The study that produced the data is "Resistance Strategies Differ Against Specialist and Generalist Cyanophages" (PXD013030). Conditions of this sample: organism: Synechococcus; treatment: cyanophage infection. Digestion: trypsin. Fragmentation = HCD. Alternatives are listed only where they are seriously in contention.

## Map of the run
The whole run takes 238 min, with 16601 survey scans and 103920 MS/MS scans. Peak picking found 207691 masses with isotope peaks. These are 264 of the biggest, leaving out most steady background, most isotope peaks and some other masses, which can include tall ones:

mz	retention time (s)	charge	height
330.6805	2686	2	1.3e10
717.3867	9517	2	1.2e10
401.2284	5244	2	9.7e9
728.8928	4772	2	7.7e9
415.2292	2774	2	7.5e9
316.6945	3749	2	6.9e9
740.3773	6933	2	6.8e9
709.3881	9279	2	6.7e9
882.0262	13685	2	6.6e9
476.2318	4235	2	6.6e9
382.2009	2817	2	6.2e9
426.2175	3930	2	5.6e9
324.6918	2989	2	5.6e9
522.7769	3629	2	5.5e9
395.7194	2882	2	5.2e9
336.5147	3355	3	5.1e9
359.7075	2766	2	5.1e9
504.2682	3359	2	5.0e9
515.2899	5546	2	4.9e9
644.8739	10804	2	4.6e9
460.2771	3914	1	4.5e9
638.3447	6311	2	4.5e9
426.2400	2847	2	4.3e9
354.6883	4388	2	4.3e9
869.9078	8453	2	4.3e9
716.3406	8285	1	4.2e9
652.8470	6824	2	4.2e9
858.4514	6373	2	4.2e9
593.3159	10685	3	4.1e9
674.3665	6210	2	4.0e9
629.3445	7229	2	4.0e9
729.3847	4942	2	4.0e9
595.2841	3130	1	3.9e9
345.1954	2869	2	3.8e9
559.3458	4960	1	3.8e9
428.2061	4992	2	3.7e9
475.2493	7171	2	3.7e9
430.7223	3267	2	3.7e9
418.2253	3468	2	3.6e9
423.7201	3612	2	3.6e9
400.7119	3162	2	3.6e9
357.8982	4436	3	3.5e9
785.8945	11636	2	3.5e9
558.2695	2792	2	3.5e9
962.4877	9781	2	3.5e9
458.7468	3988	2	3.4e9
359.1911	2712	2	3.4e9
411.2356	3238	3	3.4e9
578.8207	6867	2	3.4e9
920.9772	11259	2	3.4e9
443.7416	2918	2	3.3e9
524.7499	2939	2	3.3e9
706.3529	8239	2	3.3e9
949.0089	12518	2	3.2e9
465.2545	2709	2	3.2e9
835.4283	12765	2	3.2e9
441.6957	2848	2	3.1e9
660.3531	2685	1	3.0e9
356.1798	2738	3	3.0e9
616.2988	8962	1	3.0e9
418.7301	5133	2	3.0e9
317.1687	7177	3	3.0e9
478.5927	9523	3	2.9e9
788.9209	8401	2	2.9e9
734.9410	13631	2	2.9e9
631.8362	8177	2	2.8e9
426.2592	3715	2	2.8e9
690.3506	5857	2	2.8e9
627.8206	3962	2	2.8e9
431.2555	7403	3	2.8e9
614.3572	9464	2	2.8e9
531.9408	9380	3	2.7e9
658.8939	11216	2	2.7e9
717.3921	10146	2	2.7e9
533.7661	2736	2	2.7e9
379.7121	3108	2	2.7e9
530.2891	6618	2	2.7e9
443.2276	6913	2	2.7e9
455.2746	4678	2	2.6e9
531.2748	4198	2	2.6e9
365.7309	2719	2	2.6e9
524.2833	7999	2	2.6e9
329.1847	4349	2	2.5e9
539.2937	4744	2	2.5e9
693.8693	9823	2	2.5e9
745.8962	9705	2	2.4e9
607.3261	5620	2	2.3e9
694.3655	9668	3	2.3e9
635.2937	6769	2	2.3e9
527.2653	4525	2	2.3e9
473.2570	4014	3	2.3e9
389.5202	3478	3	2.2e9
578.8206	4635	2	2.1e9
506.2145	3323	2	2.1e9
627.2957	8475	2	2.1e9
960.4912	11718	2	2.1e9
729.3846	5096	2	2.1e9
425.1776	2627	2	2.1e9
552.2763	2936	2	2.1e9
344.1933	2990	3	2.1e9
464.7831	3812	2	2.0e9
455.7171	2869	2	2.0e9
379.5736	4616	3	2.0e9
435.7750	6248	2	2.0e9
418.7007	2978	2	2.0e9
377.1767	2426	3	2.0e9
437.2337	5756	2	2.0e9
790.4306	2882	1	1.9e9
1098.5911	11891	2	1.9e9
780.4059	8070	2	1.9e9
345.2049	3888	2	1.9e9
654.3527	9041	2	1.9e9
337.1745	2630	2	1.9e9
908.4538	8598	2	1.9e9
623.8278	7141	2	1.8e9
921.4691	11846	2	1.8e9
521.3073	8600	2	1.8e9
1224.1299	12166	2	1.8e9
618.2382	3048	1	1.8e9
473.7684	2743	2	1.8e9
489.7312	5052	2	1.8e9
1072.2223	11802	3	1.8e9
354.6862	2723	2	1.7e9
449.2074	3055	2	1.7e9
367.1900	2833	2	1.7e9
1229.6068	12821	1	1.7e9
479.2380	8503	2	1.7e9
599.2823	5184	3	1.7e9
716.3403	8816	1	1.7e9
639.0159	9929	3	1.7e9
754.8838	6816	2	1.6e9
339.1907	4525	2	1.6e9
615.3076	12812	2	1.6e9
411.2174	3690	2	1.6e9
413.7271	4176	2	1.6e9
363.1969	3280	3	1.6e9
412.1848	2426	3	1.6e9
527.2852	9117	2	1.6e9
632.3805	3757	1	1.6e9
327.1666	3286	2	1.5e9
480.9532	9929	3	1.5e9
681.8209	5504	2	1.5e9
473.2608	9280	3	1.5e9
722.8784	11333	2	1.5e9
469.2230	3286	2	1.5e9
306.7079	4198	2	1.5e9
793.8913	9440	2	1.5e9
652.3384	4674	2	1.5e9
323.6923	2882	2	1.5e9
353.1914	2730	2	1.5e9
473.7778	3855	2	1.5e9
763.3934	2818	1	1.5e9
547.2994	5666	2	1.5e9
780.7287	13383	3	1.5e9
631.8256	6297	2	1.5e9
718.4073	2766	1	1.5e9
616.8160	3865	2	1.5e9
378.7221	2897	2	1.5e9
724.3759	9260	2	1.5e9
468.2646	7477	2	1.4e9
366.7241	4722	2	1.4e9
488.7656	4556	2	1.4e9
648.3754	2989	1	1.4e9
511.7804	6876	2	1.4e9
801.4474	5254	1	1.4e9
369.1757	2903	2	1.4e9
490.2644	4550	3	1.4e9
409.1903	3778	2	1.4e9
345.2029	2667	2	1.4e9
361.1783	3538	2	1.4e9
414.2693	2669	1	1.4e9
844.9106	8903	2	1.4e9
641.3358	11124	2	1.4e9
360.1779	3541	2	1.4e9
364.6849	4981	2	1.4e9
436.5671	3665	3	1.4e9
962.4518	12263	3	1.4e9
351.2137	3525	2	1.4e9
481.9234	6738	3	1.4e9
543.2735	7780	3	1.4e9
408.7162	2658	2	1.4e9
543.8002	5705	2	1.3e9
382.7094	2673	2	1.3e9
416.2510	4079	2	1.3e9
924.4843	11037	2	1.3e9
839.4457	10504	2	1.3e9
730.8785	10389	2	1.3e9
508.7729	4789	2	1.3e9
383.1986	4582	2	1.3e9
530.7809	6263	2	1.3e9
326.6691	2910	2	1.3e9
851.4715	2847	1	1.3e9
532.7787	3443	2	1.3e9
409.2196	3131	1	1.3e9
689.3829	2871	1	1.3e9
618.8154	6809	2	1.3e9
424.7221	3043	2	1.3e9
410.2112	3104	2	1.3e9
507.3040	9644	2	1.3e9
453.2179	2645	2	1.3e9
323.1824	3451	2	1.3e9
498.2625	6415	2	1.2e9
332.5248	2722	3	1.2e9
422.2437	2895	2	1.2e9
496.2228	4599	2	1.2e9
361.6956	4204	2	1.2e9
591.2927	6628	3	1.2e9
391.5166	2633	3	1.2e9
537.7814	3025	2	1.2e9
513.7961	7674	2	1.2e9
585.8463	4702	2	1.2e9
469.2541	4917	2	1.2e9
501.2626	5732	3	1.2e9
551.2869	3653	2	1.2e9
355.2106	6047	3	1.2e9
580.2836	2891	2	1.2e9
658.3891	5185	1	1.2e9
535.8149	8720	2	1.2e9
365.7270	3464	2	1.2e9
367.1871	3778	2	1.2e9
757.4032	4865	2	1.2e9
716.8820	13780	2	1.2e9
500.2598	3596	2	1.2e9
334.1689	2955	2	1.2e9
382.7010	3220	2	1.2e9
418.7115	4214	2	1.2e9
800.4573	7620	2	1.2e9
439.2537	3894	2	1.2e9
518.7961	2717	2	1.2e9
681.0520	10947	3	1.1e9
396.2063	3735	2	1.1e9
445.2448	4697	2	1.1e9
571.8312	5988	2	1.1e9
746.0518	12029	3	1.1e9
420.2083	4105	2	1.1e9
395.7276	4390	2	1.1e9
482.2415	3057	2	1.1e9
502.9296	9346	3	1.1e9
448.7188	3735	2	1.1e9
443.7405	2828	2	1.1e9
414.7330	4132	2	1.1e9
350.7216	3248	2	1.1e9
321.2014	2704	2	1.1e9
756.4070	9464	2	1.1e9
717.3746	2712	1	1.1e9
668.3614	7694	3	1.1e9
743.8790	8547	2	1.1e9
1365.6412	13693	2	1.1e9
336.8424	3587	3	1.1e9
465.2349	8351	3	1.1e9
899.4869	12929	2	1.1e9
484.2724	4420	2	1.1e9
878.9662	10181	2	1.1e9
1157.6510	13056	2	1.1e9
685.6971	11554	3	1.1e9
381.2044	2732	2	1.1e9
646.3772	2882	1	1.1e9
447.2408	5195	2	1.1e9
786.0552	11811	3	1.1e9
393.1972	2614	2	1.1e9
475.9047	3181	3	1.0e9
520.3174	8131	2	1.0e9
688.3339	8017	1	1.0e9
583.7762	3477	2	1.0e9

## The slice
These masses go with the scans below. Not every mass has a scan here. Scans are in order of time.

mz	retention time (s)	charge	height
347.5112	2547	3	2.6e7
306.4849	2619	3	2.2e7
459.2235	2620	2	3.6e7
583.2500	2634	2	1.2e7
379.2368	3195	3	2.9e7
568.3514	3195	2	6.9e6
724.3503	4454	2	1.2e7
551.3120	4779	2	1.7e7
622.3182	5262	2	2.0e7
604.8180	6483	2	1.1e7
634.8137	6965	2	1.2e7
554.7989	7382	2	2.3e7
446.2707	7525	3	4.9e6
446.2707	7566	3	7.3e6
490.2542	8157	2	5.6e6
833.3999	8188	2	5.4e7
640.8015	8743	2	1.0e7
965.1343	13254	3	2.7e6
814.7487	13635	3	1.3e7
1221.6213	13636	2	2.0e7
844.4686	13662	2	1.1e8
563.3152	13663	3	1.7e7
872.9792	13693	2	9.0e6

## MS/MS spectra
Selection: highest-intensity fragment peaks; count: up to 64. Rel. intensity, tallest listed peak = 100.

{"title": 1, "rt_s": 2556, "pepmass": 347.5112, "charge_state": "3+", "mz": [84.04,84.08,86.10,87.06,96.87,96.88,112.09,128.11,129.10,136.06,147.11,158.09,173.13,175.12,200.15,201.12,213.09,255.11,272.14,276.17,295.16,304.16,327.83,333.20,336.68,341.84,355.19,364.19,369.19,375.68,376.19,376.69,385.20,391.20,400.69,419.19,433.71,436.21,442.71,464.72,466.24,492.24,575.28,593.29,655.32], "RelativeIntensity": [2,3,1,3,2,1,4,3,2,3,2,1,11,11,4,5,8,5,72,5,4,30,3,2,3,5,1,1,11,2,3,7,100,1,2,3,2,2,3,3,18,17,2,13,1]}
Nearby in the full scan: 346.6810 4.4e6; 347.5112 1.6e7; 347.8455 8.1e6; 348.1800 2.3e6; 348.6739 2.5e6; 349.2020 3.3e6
Top candidate: RDPPRDER
Chance of being right: 90%
Annotated peaks:
175.12: y1
304.16: y2
419.19: y3
336.68: y5++
385.20: y6++
442.71: y7++
272.14: b2
369.19: b3
466.24: b4
433.71: b7++
158.09: y1-NH3
655.32: y5-NH3
376.19: y6-H2O++
376.69: y6-NH3++
255.11: b2-NH3
341.84: precursor-NH3+++
213.09: internal DP
84.04: immonium E-H2O
112.09: immonium R-NH3

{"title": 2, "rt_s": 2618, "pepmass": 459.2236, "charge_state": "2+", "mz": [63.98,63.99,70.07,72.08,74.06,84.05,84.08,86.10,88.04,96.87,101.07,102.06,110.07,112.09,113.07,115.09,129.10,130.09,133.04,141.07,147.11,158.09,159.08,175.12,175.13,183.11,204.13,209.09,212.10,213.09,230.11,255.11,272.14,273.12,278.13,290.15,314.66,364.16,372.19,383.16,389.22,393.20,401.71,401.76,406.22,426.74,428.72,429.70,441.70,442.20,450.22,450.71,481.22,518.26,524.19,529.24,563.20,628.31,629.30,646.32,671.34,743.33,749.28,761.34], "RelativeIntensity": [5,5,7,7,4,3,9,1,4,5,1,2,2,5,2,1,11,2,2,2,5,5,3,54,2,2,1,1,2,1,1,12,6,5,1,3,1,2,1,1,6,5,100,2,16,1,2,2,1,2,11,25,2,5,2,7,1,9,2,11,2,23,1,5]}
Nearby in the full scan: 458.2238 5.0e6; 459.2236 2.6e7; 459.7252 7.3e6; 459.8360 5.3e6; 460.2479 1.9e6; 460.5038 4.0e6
Top candidate: DRQEVDR
Chance of being right: 90%
Annotated peaks:
175.12: y1
290.15: y2
389.22: y3
518.26: y4
646.32: y5
401.71: y6++
272.14: b2
529.24: b4
628.31: b5
314.66: b5++
743.33: b6
158.09: y1-NH3
273.12: y2-NH3
372.19: y3-NH3
393.20: y6-NH3++
255.11: b2-NH3
88.04: a1
450.22: precursor-H2O++
450.71: precursor-NH3++
72.08: immonium V
84.05: immonium E-H2O
101.07: immonium Q
102.06: immonium E
112.09: immonium R-NH3

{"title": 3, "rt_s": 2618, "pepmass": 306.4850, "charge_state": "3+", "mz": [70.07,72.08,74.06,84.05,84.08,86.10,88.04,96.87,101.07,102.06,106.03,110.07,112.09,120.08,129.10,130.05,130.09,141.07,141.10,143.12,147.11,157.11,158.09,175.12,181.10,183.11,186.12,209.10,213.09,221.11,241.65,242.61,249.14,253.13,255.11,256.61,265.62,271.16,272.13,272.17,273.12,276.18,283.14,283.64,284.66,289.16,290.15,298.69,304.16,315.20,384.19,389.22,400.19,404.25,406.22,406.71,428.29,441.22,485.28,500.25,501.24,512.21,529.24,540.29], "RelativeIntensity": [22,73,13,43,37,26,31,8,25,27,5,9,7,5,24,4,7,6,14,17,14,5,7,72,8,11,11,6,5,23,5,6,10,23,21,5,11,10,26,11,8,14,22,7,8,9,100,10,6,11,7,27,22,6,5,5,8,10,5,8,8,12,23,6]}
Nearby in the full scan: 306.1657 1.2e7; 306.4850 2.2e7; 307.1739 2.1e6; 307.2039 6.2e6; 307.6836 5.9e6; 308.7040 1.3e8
Same neutral mass as scan 2, in a different charge state and at about the same time. Shared peaks include scan 2's b2, b4, y1, y2 and y3.
Top candidate: DRQEVDR
Chance of being right: 95%
Annotated peaks:
175.12: y1
290.15: y2
389.22: y3
272.13: b2
400.19: b3
529.24: b4
157.11: y1-H2O
158.09: y1-NH3
273.12: y2-NH3
500.25: y4-H2O
255.11: b2-NH3
512.21: b4-NH3
256.61: b4-NH3++
88.04: a1
501.24: a4
72.08: immonium V
84.05: immonium E-H2O
101.07: immonium Q
102.06: immonium E
112.09: immonium R-NH3

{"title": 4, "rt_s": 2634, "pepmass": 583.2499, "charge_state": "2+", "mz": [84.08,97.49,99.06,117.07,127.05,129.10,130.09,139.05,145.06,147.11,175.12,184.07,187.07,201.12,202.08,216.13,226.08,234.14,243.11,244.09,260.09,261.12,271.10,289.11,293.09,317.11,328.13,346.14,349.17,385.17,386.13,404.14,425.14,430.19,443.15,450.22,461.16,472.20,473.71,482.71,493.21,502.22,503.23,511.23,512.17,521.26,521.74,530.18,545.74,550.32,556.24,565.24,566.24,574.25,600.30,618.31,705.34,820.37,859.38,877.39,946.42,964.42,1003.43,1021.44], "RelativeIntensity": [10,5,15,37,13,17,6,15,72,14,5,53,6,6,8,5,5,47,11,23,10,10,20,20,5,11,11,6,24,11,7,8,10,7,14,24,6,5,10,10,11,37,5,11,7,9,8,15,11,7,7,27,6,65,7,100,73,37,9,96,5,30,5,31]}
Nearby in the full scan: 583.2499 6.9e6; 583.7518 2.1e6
Top candidate: GSGSGDSPATDSK
Chance of being right: 90%
Annotated peaks:
147.11: y1
234.14: y2
349.17: y3
450.22: y4
521.26: y5
618.31: y6
705.34: y7
820.37: y8
877.39: y9
964.42: y10
482.71: y10++
1021.44: y11
511.23: y11++
145.06: b2
202.08: b3
289.11: b4
346.14: b5
461.16: b6
129.10: y1-H2O
130.09: y1-NH3
216.13: y2-H2O
600.30: y6-H2O
859.38: y9-H2O
430.19: y9-H2O++
946.42: y10-H2O
473.71: y10-H2O++
1003.43: y11-H2O
502.22: y11-H2O++
545.74: y12-H2O++
127.05: b2-H2O
184.07: b3-H2O
271.10: b4-H2O
328.13: b5-H2O
443.15: b6-H2O
530.18: b7-H2O
117.07: a2
261.12: a4
574.25: precursor-H2O++
260.09: internal SGD
317.11: internal GSGD
385.17: internal PATD
472.20: internal PATDS
84.08: immonium K-NH3

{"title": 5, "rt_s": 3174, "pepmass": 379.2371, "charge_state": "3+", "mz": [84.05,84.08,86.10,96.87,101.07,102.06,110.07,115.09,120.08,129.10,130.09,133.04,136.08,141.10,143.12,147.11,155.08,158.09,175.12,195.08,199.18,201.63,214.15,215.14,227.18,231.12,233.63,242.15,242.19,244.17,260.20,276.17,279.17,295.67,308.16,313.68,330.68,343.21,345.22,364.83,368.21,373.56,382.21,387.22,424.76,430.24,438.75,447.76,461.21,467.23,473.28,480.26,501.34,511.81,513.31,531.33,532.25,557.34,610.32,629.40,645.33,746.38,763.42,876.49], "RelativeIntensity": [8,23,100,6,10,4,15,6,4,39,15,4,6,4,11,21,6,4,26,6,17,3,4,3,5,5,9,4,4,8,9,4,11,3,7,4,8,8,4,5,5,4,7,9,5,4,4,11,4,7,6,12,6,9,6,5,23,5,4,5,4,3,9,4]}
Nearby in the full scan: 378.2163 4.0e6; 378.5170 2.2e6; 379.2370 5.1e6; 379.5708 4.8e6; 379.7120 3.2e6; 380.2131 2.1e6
Top candidate: LKHQGAGAILK
Chance of being right: 99%
Annotated peaks:
147.11: y1
260.20: y2
501.34: y5
629.40: y7
447.76: y9++
511.81: y10++
242.19: b2
763.42: b8
382.21: b8++
876.49: b9
438.75: b9++
129.10: y1-H2O
130.09: y1-NH3
430.24: b9-NH3++
373.56: precursor-NH3+++
242.15: internal GAI
84.05: immonium Q-NH3
84.08: immonium K-NH3
86.10: immonium L/I
101.07: immonium Q
110.07: immonium H

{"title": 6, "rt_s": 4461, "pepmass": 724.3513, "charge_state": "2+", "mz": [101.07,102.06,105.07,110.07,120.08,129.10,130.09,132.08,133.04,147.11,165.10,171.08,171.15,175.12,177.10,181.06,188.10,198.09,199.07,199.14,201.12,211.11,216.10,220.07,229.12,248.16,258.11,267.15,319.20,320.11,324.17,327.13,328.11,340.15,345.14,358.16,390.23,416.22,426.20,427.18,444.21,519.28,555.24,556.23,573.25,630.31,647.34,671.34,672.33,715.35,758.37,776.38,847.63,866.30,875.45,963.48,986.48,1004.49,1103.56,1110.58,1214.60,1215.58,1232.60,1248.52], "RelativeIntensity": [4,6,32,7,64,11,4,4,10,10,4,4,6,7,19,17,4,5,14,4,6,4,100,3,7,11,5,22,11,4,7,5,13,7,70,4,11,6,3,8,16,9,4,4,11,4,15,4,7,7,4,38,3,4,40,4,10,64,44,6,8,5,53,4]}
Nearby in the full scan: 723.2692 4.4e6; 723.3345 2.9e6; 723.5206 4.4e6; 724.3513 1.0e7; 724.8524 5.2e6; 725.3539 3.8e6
Top candidate: SQEVEVEQEAATK
Chance of being right: 99%
Annotated peaks:
147.11: y1
248.16: y2
319.20: y3
390.23: y4
519.28: y5
647.34: y6
324.17: y6++
776.38: y7
875.45: y8
1004.49: y9
1103.56: y10
1232.60: y11
216.10: b2
345.14: b3
444.21: b4
573.25: b5
672.33: b6
129.10: y1-H2O
130.09: y1-NH3
630.31: y6-NH3
758.37: y7-H2O
986.48: y9-H2O
1214.60: y11-H2O
1215.58: y11-NH3
198.09: b2-H2O
199.07: b2-NH3
327.13: b3-H2O
328.11: b3-NH3
426.20: b4-H2O
427.18: b4-NH3
555.24: b5-H2O
556.23: b5-NH3
188.10: a2
416.22: a4
715.35: precursor-H2O++
201.12: internal EV-CO
211.11: internal EV-H2O
229.12: internal EV
258.11: internal QE
340.15: internal EVE-H2O
358.16: internal EVE
101.07: immonium Q
102.06: immonium E

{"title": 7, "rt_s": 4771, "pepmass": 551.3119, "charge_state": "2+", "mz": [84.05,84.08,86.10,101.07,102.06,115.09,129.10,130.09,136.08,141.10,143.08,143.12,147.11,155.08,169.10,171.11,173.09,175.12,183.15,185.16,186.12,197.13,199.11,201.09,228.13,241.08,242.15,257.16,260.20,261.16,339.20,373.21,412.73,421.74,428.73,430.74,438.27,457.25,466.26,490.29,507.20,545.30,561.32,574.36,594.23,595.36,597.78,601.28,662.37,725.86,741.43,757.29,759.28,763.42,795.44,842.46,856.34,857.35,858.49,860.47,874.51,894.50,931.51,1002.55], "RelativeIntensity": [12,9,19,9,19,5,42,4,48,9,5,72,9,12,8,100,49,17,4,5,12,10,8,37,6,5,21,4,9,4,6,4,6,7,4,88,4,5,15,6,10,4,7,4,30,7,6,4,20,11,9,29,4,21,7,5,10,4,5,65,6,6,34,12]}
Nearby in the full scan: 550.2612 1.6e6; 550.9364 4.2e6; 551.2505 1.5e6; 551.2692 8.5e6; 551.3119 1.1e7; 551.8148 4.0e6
Top candidate: VAAPTTATELK
Chance of being right: 99%
Annotated peaks:
147.11: y1
260.20: y2
490.29: y4
561.32: y5
662.37: y6
763.42: y7
860.47: y8
430.74: y8++
931.51: y9
466.26: y9++
1002.55: y10
171.11: b2
242.15: b3
339.20: b4
129.10: y1-H2O
130.09: y1-NH3
373.21: y7-H2O++
842.46: y8-H2O
421.74: y8-H2O++
457.25: y9-H2O++
143.12: a2
115.09: internal AA-CO
141.10: internal AP-CO
143.08: internal AA
155.08: internal TA-H2O
169.10: internal AP
173.09: internal TA
199.11: internal PT
601.28: internal PTTATE
84.05: immonium E-H2O
84.08: immonium K-NH3
86.10: immonium L/I
102.06: immonium E
Probable co-eluting peptide: AEAGKPLQVYSGC[+57.0215]DR, 3+, precursor 550.94. Ions: y1 175.12, b2 201.09, y4 507.20, y5 594.23, y6 757.29, b8 795.44, b9 894.50

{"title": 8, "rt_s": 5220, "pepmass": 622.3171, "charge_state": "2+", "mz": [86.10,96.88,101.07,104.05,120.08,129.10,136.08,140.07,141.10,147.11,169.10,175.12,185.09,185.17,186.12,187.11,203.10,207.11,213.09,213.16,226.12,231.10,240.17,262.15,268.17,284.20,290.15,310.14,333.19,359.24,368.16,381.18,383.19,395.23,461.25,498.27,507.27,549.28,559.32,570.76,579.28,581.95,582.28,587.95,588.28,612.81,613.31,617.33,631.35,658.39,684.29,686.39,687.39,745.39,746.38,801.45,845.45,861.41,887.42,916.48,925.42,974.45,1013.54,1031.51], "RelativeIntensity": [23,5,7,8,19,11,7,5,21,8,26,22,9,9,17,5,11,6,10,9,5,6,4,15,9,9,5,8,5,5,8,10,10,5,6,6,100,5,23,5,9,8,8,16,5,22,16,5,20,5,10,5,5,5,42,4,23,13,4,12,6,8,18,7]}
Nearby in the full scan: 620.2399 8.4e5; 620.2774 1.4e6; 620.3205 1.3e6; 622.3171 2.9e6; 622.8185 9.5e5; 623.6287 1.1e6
Top candidate: ETPAVDGLQASR
Chance of being right: 99%
Annotated peaks:
175.12: y1
262.15: y2
333.19: y3
461.25: y4
631.35: y6
746.38: y7
845.45: y8
916.48: y9
1013.54: y10
507.27: y10++
231.10: b2
498.27: y10-H2O++
549.28: y11-NH3++
213.09: b2-H2O
310.14: b3-H2O
381.18: b4-H2O
203.10: a2
613.31: precursor-H2O++
141.10: internal PA-CO
169.10: internal PA
268.17: internal PAV
383.19: internal PAVD
86.10: immonium L/I
101.07: immonium Q

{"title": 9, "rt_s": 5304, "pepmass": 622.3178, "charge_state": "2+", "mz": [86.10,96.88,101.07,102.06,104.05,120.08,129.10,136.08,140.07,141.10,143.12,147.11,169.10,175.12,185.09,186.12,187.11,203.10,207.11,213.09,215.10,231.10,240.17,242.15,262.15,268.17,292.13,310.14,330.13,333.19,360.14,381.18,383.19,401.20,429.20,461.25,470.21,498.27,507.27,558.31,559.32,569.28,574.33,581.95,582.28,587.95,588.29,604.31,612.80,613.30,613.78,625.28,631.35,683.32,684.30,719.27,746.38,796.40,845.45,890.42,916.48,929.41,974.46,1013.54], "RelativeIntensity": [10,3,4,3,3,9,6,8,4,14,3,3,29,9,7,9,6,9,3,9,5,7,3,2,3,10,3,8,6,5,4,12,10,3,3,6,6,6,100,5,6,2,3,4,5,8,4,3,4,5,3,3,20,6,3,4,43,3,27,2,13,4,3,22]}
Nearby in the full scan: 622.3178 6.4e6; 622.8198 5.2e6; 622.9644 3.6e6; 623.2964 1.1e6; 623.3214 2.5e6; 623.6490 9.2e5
Same precursor as scan 8. Shared peaks include that scan's y3, y4, y6, y7, y8, y9, y10 and y10++.
Top candidate: ETPAVDGLQASR
Chance of being right: 99%
Annotated peaks:
175.12: y1
262.15: y2
333.19: y3
461.25: y4
574.33: y5
631.35: y6
746.38: y7
845.45: y8
916.48: y9
1013.54: y10
507.27: y10++
231.10: b2
498.27: y10-H2O++
213.09: b2-H2O
310.14: b3-H2O
381.18: b4-H2O
102.06: a1
203.10: a2
141.10: internal PA-CO
169.10: internal PA
187.11: internal VD-CO
215.10: internal VD
242.15: internal LQ
268.17: internal PAV
383.19: internal PAVD
86.10: immonium L/I
101.07: immonium Q

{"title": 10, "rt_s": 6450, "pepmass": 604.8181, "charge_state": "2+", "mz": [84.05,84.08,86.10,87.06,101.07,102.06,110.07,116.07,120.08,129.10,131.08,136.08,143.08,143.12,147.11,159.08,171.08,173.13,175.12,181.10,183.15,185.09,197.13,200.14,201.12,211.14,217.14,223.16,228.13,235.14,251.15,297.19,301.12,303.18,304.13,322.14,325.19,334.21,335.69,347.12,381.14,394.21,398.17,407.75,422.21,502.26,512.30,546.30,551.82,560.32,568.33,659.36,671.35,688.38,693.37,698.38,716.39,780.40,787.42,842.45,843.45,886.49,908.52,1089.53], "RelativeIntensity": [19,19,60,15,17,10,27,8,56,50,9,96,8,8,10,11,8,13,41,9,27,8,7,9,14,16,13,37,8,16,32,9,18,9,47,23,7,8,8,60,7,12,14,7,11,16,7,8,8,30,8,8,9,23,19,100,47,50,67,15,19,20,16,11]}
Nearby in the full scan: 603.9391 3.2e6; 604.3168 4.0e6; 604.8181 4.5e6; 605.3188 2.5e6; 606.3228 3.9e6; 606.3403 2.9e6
Top candidate: ADNPLPVPTER
Chance of being right: 98%
Annotated peaks:
175.12: y1
502.26: y4
698.38: y6
908.52: y8
301.12: b3
398.17: b4
381.14: b4-NH3
159.08: a2
325.19: internal NPL
84.05: immonium E-H2O
86.10: immonium L/I
87.06: immonium N
102.06: immonium E

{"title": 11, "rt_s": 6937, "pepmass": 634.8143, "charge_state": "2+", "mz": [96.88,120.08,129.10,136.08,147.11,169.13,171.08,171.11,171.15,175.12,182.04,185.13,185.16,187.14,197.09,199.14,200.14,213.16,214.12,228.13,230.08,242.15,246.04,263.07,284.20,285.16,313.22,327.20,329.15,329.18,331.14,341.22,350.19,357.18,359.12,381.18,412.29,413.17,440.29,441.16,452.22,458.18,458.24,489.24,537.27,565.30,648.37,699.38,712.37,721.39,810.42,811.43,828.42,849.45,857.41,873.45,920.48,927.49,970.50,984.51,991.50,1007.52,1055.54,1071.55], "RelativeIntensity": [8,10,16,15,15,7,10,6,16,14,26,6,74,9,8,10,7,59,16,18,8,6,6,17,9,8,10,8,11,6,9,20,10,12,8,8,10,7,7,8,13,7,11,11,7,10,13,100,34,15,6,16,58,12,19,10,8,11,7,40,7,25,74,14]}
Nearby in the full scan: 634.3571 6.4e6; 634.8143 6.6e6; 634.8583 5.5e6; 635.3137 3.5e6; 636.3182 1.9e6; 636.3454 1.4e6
Top candidate: VNDEVFLAM[+15.9949]SK
Chance of being right: 90%
Annotated peaks:
147.11: y1
381.18: y3
452.22: y4
565.30: y5
712.37: y6
811.43: y7
214.12: b2
329.15: b3
129.10: y1-H2O
648.37: y6-CH4SO
991.50: y9-CH4SO
197.09: b2-NH3
441.16: b4-NH3
120.08: immonium F
Probable co-eluting peptide: VLAGVEPLGAGER, 2+, precursor 634.36. Ions: y1 175.12, b2 213.16, b3 284.20, b4 341.22, b5 440.29, y5 489.24, y7 699.38, y8 828.42, y9 927.49, y10 984.51, y11 1055.54

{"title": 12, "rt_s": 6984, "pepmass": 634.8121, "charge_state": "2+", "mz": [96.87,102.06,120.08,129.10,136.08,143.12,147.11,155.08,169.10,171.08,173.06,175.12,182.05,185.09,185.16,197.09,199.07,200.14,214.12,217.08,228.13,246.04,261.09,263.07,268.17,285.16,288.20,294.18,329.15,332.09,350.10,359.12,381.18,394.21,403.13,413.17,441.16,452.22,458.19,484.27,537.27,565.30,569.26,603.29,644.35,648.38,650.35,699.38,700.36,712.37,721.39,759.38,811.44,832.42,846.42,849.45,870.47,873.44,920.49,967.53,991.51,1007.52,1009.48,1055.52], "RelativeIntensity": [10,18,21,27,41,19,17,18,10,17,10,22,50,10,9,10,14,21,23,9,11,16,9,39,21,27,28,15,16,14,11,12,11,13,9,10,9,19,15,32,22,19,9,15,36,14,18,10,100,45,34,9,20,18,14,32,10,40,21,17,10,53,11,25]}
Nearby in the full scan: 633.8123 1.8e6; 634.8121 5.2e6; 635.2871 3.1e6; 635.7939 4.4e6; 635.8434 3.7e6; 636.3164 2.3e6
The same precursor as scan 11. Recurring here: scan 11's b2, b3, y1, y3, y4, y5, y6 and y7.
Top candidate: VNDEVFLAM[+15.9949]SK
Chance of being right: 99%
Annotated peaks:
147.11: y1
381.18: y3
452.22: y4
565.30: y5
712.37: y6
811.44: y7
214.12: b2
329.15: b3
458.19: b4
129.10: y1-H2O
991.51: y9-CH4SO
197.09: b2-NH3
441.16: b4-NH3
102.06: immonium E
120.08: immonium F
Probable co-eluting peptide: DM[+15.9949]SAQALNEFK, 2+, precursor 635.29. Ions: b2 263.07, y2 294.18, b3 350.10, y4 537.27, y5 650.35, y6 721.39, y7 849.45, y8 920.49, y9 1007.52

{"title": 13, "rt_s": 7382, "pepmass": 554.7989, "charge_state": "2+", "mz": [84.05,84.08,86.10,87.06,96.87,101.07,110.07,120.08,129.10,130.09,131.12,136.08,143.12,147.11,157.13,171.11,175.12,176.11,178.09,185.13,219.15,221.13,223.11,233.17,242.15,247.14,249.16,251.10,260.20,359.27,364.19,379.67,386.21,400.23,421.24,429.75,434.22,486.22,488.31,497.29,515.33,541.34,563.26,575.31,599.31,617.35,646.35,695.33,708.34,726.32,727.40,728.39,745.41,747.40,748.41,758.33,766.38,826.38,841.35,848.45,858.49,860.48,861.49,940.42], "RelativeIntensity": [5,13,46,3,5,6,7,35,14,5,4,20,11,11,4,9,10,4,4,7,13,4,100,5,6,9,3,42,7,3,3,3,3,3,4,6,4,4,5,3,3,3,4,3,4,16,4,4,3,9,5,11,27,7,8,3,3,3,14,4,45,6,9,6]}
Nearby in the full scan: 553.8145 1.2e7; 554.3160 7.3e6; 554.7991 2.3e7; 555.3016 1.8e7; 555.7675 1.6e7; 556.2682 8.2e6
Top candidate: SYLQEEVLK
Chance of being right: 99%
Annotated peaks:
147.11: y1
260.20: y2
359.27: y3
488.31: y4
617.35: y5
745.41: y6
858.49: y7
429.75: y7++
251.10: b2
364.19: b3
129.10: y1-H2O
130.09: y1-NH3
727.40: y6-H2O
728.39: y6-NH3
421.24: y7-NH3++
223.11: a2
242.15: internal LQ
486.22: internal QEEV
84.05: immonium E-H2O
84.08: immonium K-NH3
86.10: immonium L/I
101.07: immonium Q
136.08: immonium Y

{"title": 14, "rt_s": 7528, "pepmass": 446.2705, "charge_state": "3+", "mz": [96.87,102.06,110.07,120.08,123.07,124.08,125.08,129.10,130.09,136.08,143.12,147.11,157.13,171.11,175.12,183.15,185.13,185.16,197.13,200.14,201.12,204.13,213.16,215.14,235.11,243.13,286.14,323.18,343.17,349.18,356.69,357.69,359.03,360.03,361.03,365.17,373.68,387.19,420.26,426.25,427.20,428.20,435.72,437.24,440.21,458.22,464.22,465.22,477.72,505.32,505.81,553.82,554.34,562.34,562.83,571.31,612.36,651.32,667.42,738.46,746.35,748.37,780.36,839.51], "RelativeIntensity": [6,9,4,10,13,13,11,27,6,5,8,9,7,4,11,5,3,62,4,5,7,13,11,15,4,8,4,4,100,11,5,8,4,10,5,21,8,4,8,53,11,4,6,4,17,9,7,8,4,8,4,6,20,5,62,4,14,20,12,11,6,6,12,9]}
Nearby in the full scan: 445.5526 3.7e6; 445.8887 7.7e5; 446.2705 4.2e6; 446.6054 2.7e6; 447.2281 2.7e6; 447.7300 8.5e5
Top candidate: LVN[+0.9840]GLTALKPPGR
Chance of being right: 98%
Annotated peaks:
175.12: y1
426.25: y4
554.34: y5
667.42: y6
738.46: y7
839.51: y8
420.26: y8++
562.83: y11++
612.36: y12++
213.16: b2
553.82: y11-H2O++
185.16: a2
286.14: internal N[+0.9840]GL
387.19: internal N[+0.9840]GLT

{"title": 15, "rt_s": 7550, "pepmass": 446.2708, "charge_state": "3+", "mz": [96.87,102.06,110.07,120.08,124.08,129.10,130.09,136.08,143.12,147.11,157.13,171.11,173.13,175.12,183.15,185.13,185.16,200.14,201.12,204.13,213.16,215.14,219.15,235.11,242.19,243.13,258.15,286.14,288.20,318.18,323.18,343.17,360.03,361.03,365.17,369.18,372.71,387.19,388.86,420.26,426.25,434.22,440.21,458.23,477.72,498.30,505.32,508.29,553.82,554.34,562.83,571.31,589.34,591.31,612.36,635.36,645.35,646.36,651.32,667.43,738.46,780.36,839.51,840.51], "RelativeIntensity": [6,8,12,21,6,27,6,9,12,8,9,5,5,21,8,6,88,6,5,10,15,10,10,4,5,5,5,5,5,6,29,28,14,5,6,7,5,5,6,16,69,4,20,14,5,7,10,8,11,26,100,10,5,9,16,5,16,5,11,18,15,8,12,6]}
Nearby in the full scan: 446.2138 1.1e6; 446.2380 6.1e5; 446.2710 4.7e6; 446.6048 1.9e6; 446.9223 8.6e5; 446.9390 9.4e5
Same precursor as scan 14 and at about the same time. Recurring here: scan 14's y4, y5, y6, y7, y8, y8++, y11++ and y12++.
Top candidate: LVN[+0.9840]GLTALKPPGR
Chance of being right: 98%
Annotated peaks:
175.12: y1
426.25: y4
554.34: y5
667.43: y6
738.46: y7
839.51: y8
420.26: y8++
505.32: y10++
562.83: y11++
612.36: y12++
213.16: b2
553.82: y11-H2O++
185.16: a2
143.12: internal GL-CO
157.13: internal AL-CO
171.11: internal GL
185.13: internal AL
215.14: internal LT
242.19: internal LK
286.14: internal N[+0.9840]GL
387.19: internal N[+0.9840]GLT

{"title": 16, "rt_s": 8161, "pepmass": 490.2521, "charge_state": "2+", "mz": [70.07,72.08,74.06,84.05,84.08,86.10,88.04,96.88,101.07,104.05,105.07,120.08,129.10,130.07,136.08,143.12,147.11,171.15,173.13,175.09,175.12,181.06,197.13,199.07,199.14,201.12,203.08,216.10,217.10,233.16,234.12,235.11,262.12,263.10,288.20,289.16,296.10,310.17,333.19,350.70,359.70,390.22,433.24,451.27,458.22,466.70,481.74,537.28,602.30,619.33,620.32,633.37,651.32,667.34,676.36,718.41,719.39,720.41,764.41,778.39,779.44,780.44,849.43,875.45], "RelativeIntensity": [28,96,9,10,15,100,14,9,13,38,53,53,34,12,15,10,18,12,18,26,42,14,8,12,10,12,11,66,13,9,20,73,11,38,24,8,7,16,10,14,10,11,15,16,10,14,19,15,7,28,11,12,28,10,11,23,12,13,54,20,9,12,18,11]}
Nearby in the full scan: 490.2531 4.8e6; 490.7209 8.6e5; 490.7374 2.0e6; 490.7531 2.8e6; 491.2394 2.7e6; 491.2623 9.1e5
Top candidate: SQINFGWK
Chance of being right: 99%
Annotated peaks:
147.11: y1
333.19: y2
390.22: y3
537.28: y4
651.32: y5
764.41: y6
216.10: b2
129.10: y1-H2O
875.45: y7-NH3
199.07: b2-NH3
481.74: precursor-NH3++
84.05: immonium Q-NH3
84.08: immonium K-NH3
86.10: immonium L/I
101.07: immonium Q
120.08: immonium F

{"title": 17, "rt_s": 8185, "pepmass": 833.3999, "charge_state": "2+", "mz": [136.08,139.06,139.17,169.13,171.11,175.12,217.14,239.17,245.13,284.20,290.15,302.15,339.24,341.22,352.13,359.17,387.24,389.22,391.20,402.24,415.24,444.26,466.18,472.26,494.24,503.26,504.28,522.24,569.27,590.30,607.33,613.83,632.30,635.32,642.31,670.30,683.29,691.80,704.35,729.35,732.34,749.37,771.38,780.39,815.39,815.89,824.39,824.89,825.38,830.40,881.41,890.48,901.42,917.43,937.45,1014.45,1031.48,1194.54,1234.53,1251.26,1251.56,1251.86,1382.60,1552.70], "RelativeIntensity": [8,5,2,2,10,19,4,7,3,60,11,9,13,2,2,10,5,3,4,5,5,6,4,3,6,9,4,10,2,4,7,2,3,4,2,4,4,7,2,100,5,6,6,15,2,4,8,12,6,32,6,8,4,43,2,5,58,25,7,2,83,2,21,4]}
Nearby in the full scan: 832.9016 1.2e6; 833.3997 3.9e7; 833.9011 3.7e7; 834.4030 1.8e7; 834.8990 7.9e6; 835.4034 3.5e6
Top candidate: IGLMGYNSTPENVDR
Chance of being right: 99%
Annotated peaks:
175.12: y1
290.15: y2
389.22: y3
503.26: y4
632.30: y5
729.35: y6
830.40: y7
917.43: y8
1031.48: y9
1194.54: y10
1251.56: y11
1382.60: y12
691.80: y12++
1552.70: y14
171.11: b2
284.20: b3
415.24: b4
472.26: b5
635.32: b6
749.37: b7
937.45: b9
1014.45: y9-NH3
1234.53: y11-NH3
683.29: y12-NH3++
732.34: b7-NH3
387.24: a4
444.26: a5
607.33: a6
824.39: precursor-H2O++
824.89: precursor-NH3++
217.14: internal LM-CO
245.13: internal LM
302.15: internal GLM
352.13: internal MGY
359.17: internal GLMG
466.18: internal MGYN
136.08: immonium Y

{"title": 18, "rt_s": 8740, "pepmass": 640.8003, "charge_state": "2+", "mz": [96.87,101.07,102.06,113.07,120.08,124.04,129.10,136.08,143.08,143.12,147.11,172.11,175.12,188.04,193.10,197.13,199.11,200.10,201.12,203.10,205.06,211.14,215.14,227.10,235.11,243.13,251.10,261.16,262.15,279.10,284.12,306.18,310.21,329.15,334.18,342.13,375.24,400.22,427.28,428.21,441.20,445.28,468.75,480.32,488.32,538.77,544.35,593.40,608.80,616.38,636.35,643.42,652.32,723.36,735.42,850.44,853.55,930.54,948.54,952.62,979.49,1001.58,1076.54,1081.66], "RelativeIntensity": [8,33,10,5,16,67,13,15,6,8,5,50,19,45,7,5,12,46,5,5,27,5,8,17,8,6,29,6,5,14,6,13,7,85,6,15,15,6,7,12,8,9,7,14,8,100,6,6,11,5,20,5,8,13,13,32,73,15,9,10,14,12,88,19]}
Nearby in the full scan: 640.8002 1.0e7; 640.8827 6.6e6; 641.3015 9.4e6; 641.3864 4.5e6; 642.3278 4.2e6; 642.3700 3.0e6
Top candidate: GM[+15.9949]PEDVFNSLR
Chance of being right: 99%
Annotated peaks:
175.12: y1
375.24: y3
636.35: y5
735.42: y6
850.44: y7
979.49: y8
1076.54: y9
538.77: y9++
205.06: b2
608.80: precursor-CH4SO++
342.13: internal PED
441.20: internal PEDV
102.06: immonium E
120.08: immonium F

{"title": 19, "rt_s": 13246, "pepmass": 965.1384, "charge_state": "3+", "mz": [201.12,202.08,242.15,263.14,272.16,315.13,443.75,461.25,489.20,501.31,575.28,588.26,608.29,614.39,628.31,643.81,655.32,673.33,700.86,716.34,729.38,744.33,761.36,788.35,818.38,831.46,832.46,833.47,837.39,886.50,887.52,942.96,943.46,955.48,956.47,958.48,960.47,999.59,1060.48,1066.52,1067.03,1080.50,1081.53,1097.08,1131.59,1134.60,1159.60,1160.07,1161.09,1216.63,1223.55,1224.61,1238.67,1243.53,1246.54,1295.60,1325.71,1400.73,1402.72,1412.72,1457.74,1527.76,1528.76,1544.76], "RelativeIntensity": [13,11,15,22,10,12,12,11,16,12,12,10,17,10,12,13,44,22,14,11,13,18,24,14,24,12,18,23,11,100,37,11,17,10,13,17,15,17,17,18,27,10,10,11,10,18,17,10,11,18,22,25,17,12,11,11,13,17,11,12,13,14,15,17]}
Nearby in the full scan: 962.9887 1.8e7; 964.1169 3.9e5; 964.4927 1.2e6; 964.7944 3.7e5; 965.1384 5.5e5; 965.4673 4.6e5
Top candidate: FLNEAWPEFDVSGPSGC[+57.0215]LPTTEALVR selected as M+1
Chance of being right: 90%
Annotated peaks:
886.50: y8
443.75: y8++
999.59: y9
1159.60: y10
1216.63: y11
1400.73: y13
700.86: y13++
1457.74: y14
729.38: y14++
1544.76: y15
1066.52: y20++
575.28: b5
761.36: b6
1527.76: y15-NH3
744.33: b6-NH3
315.13: internal NEA
489.20: internal PEFD
588.26: internal PEFDV
1067.03: y20++ 13C
1528.76: y15-NH3 13C

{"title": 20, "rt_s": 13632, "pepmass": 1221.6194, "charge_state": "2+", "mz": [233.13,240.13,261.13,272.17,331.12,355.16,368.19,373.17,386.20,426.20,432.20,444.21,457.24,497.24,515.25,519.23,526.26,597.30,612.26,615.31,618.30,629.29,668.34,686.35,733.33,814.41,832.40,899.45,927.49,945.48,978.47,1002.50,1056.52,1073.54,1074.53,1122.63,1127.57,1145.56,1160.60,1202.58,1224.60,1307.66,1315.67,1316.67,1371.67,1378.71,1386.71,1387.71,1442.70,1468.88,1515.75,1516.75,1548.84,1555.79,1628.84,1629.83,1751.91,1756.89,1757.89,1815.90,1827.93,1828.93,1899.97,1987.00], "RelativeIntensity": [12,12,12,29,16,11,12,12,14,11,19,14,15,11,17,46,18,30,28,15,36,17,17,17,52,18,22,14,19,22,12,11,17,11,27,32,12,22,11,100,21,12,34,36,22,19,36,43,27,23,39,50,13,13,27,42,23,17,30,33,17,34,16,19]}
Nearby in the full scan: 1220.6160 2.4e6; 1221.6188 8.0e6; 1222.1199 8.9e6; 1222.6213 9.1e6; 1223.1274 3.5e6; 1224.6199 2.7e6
Top candidate: ASVQASAAQLEALGAELVDVSC[+57.0215]PR
Chance of being right: 99%
Annotated peaks:
272.17: y2
432.20: y3
519.23: y4
618.30: y5
733.33: y6
832.40: y7
945.48: y8
1074.53: y9
1145.56: y10
1202.58: y11
1315.67: y12
1386.71: y13
1515.75: y14
1628.84: y15
1756.89: y16
1827.93: y17
386.20: b4
457.24: b5
615.31: b7
686.35: b8
814.41: b9
927.49: b10
1056.52: b11
1127.57: b12
240.13: b3-H2O
368.19: b4-H2O
526.26: b6-H2O
597.30: b7-H2O
668.34: b8-H2O
1316.67: y12 13C
1387.71: y13 13C
1516.75: y14 13C
1629.83: y15 13C
1757.89: y16 13C
1828.93: y17 13C
Probable co-eluting peptide: SGDALANPYLAFSAM[+15.9949]VM[+15.9949]AGLDGIK, 2+, precursor 1222.60. Ions: b4 331.12, b5 444.21, b6 515.25, b7 629.29, y12 1224.60, y13 1371.67, y14 1442.70, y15 1555.79, y17 1815.90

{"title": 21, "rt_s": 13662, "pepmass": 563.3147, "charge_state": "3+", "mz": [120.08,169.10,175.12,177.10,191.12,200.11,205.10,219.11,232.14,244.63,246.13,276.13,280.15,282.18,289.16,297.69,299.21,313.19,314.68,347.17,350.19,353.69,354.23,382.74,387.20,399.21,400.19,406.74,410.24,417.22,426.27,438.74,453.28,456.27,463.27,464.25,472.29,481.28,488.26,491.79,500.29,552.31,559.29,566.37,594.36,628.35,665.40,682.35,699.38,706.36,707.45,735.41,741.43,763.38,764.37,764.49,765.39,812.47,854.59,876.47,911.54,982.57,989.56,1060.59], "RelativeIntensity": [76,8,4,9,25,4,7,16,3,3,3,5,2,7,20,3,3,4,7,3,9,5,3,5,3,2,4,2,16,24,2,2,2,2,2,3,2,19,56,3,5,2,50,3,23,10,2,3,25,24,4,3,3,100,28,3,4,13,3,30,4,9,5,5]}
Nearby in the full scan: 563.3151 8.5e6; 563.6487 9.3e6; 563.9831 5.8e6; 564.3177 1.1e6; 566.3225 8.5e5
Top candidate: FAPALQALLGFAAQGGR
Chance of being right: 99%
Annotated peaks:
175.12: y1
232.14: y2
289.16: y3
417.22: y4
488.26: y5
244.63: y5++
559.29: y6
280.15: y6++
706.36: y7
353.69: y7++
763.38: y8
876.47: y9
438.74: y9++
989.56: y10
1060.59: y11
735.41: y15++
219.11: b2
387.20: b4
500.29: b5
628.35: b6
699.38: b7
812.47: b8
982.57: b10
399.21: y4-H2O
400.19: y4-NH3
682.35: b7-NH3
191.12: a2
472.29: a5
169.10: internal AP
177.10: internal GF-CO
205.10: internal GF
276.13: internal GFA
282.18: internal PAL
313.19: internal ALQ
347.17: internal GFAA
410.24: internal PALQ
426.27: internal LQAL
481.28: internal PALQA
594.36: internal PALQAL
120.08: immonium F

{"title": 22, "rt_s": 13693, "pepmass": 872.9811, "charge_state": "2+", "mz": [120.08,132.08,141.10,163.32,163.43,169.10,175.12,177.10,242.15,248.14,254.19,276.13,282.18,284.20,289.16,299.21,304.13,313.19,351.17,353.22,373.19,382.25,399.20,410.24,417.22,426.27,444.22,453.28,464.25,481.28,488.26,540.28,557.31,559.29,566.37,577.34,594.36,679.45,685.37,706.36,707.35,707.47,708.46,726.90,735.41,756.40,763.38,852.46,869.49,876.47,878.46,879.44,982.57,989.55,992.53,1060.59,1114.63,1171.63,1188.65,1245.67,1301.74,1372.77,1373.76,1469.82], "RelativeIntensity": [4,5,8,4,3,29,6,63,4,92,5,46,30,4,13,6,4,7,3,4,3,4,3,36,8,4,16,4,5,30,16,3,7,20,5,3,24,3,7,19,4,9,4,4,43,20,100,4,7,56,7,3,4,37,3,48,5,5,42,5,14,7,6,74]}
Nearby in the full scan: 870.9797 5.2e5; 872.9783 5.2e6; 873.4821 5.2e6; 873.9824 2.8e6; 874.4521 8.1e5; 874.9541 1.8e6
Relative to scan 21, the neutral mass is about 57.03 Da heavier. Recurring here: scan 21's y5, y6, y7, y8, y9, y10, y11 and y15++. Shifted by that mass: that scan's b2 to 276.13, b4 to 444.22, b5 to 557.31, b6 to 685.37, b7 to 756.40.
Top candidate: [+57.0215]-FAPALQALLGFAAQGGR
Chance of being right: 50%
Annotated peaks:
175.12: y1
289.16: y3
417.22: y4
488.26: y5
559.29: y6
706.36: y7
763.38: y8
876.47: y9
989.55: y10
1060.59: y11
1188.65: y12
1301.74: y13
1372.77: y14
1469.82: y15
735.41: y15++
276.13: b2
373.19: b3
444.22: b4
557.31: b5
685.37: b6
756.40: b7
869.49: b8
982.57: b9
1171.63: y12-NH3
726.90: y15-NH3++
852.46: b8-NH3
177.10: a1
248.14: a2
141.10: internal AP-CO
169.10: internal AP
242.15: internal LQ
282.18: internal PAL
284.20: internal LLG
313.19: internal ALQ
353.22: internal APAL
410.24: internal PALQ
426.27: internal LQAL
481.28: internal PALQA
594.36: internal PALQAL
120.08: immonium F

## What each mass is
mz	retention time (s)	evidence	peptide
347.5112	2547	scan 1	RDPPRDER
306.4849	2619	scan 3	DRQEVDR
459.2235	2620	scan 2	DRQEVDR
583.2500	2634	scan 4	GSGSGDSPATDSK
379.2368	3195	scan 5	LKHQGAGAILK
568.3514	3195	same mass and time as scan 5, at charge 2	LKHQGAGAILK
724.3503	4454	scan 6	SQEVEVEQEAATK
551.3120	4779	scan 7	VAAPTTATELK
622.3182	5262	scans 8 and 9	ETPAVDGLQASR
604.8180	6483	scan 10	ADNPLPVPTER
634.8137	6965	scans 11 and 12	VNDEVFLAM[+15.9949]SK
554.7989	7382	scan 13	SYLQEEVLK
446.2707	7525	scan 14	LVN[+0.9840]GLTALKPPGR
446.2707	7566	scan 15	LVN[+0.9840]GLTALKPPGR
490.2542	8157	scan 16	SQINFGWK
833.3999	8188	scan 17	IGLMGYNSTPENVDR
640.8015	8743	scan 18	GM[+15.9949]PEDVFNSLR
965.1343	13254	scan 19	FLNEAWPEFDVSGPSGC[+57.0215]LPTTEALVR selected as M+1
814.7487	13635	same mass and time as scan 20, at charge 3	ASVQASAAQLEALGAELVDVSC[+57.0215]PR
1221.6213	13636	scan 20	ASVQASAAQLEALGAELVDVSC[+57.0215]PR
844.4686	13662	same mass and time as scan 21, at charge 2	FAPALQALLGFAAQGGR
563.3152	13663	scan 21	FAPALQALLGFAAQGGR
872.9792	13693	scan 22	[+57.0215]-FAPALQALLGFAAQGGR (uncertain)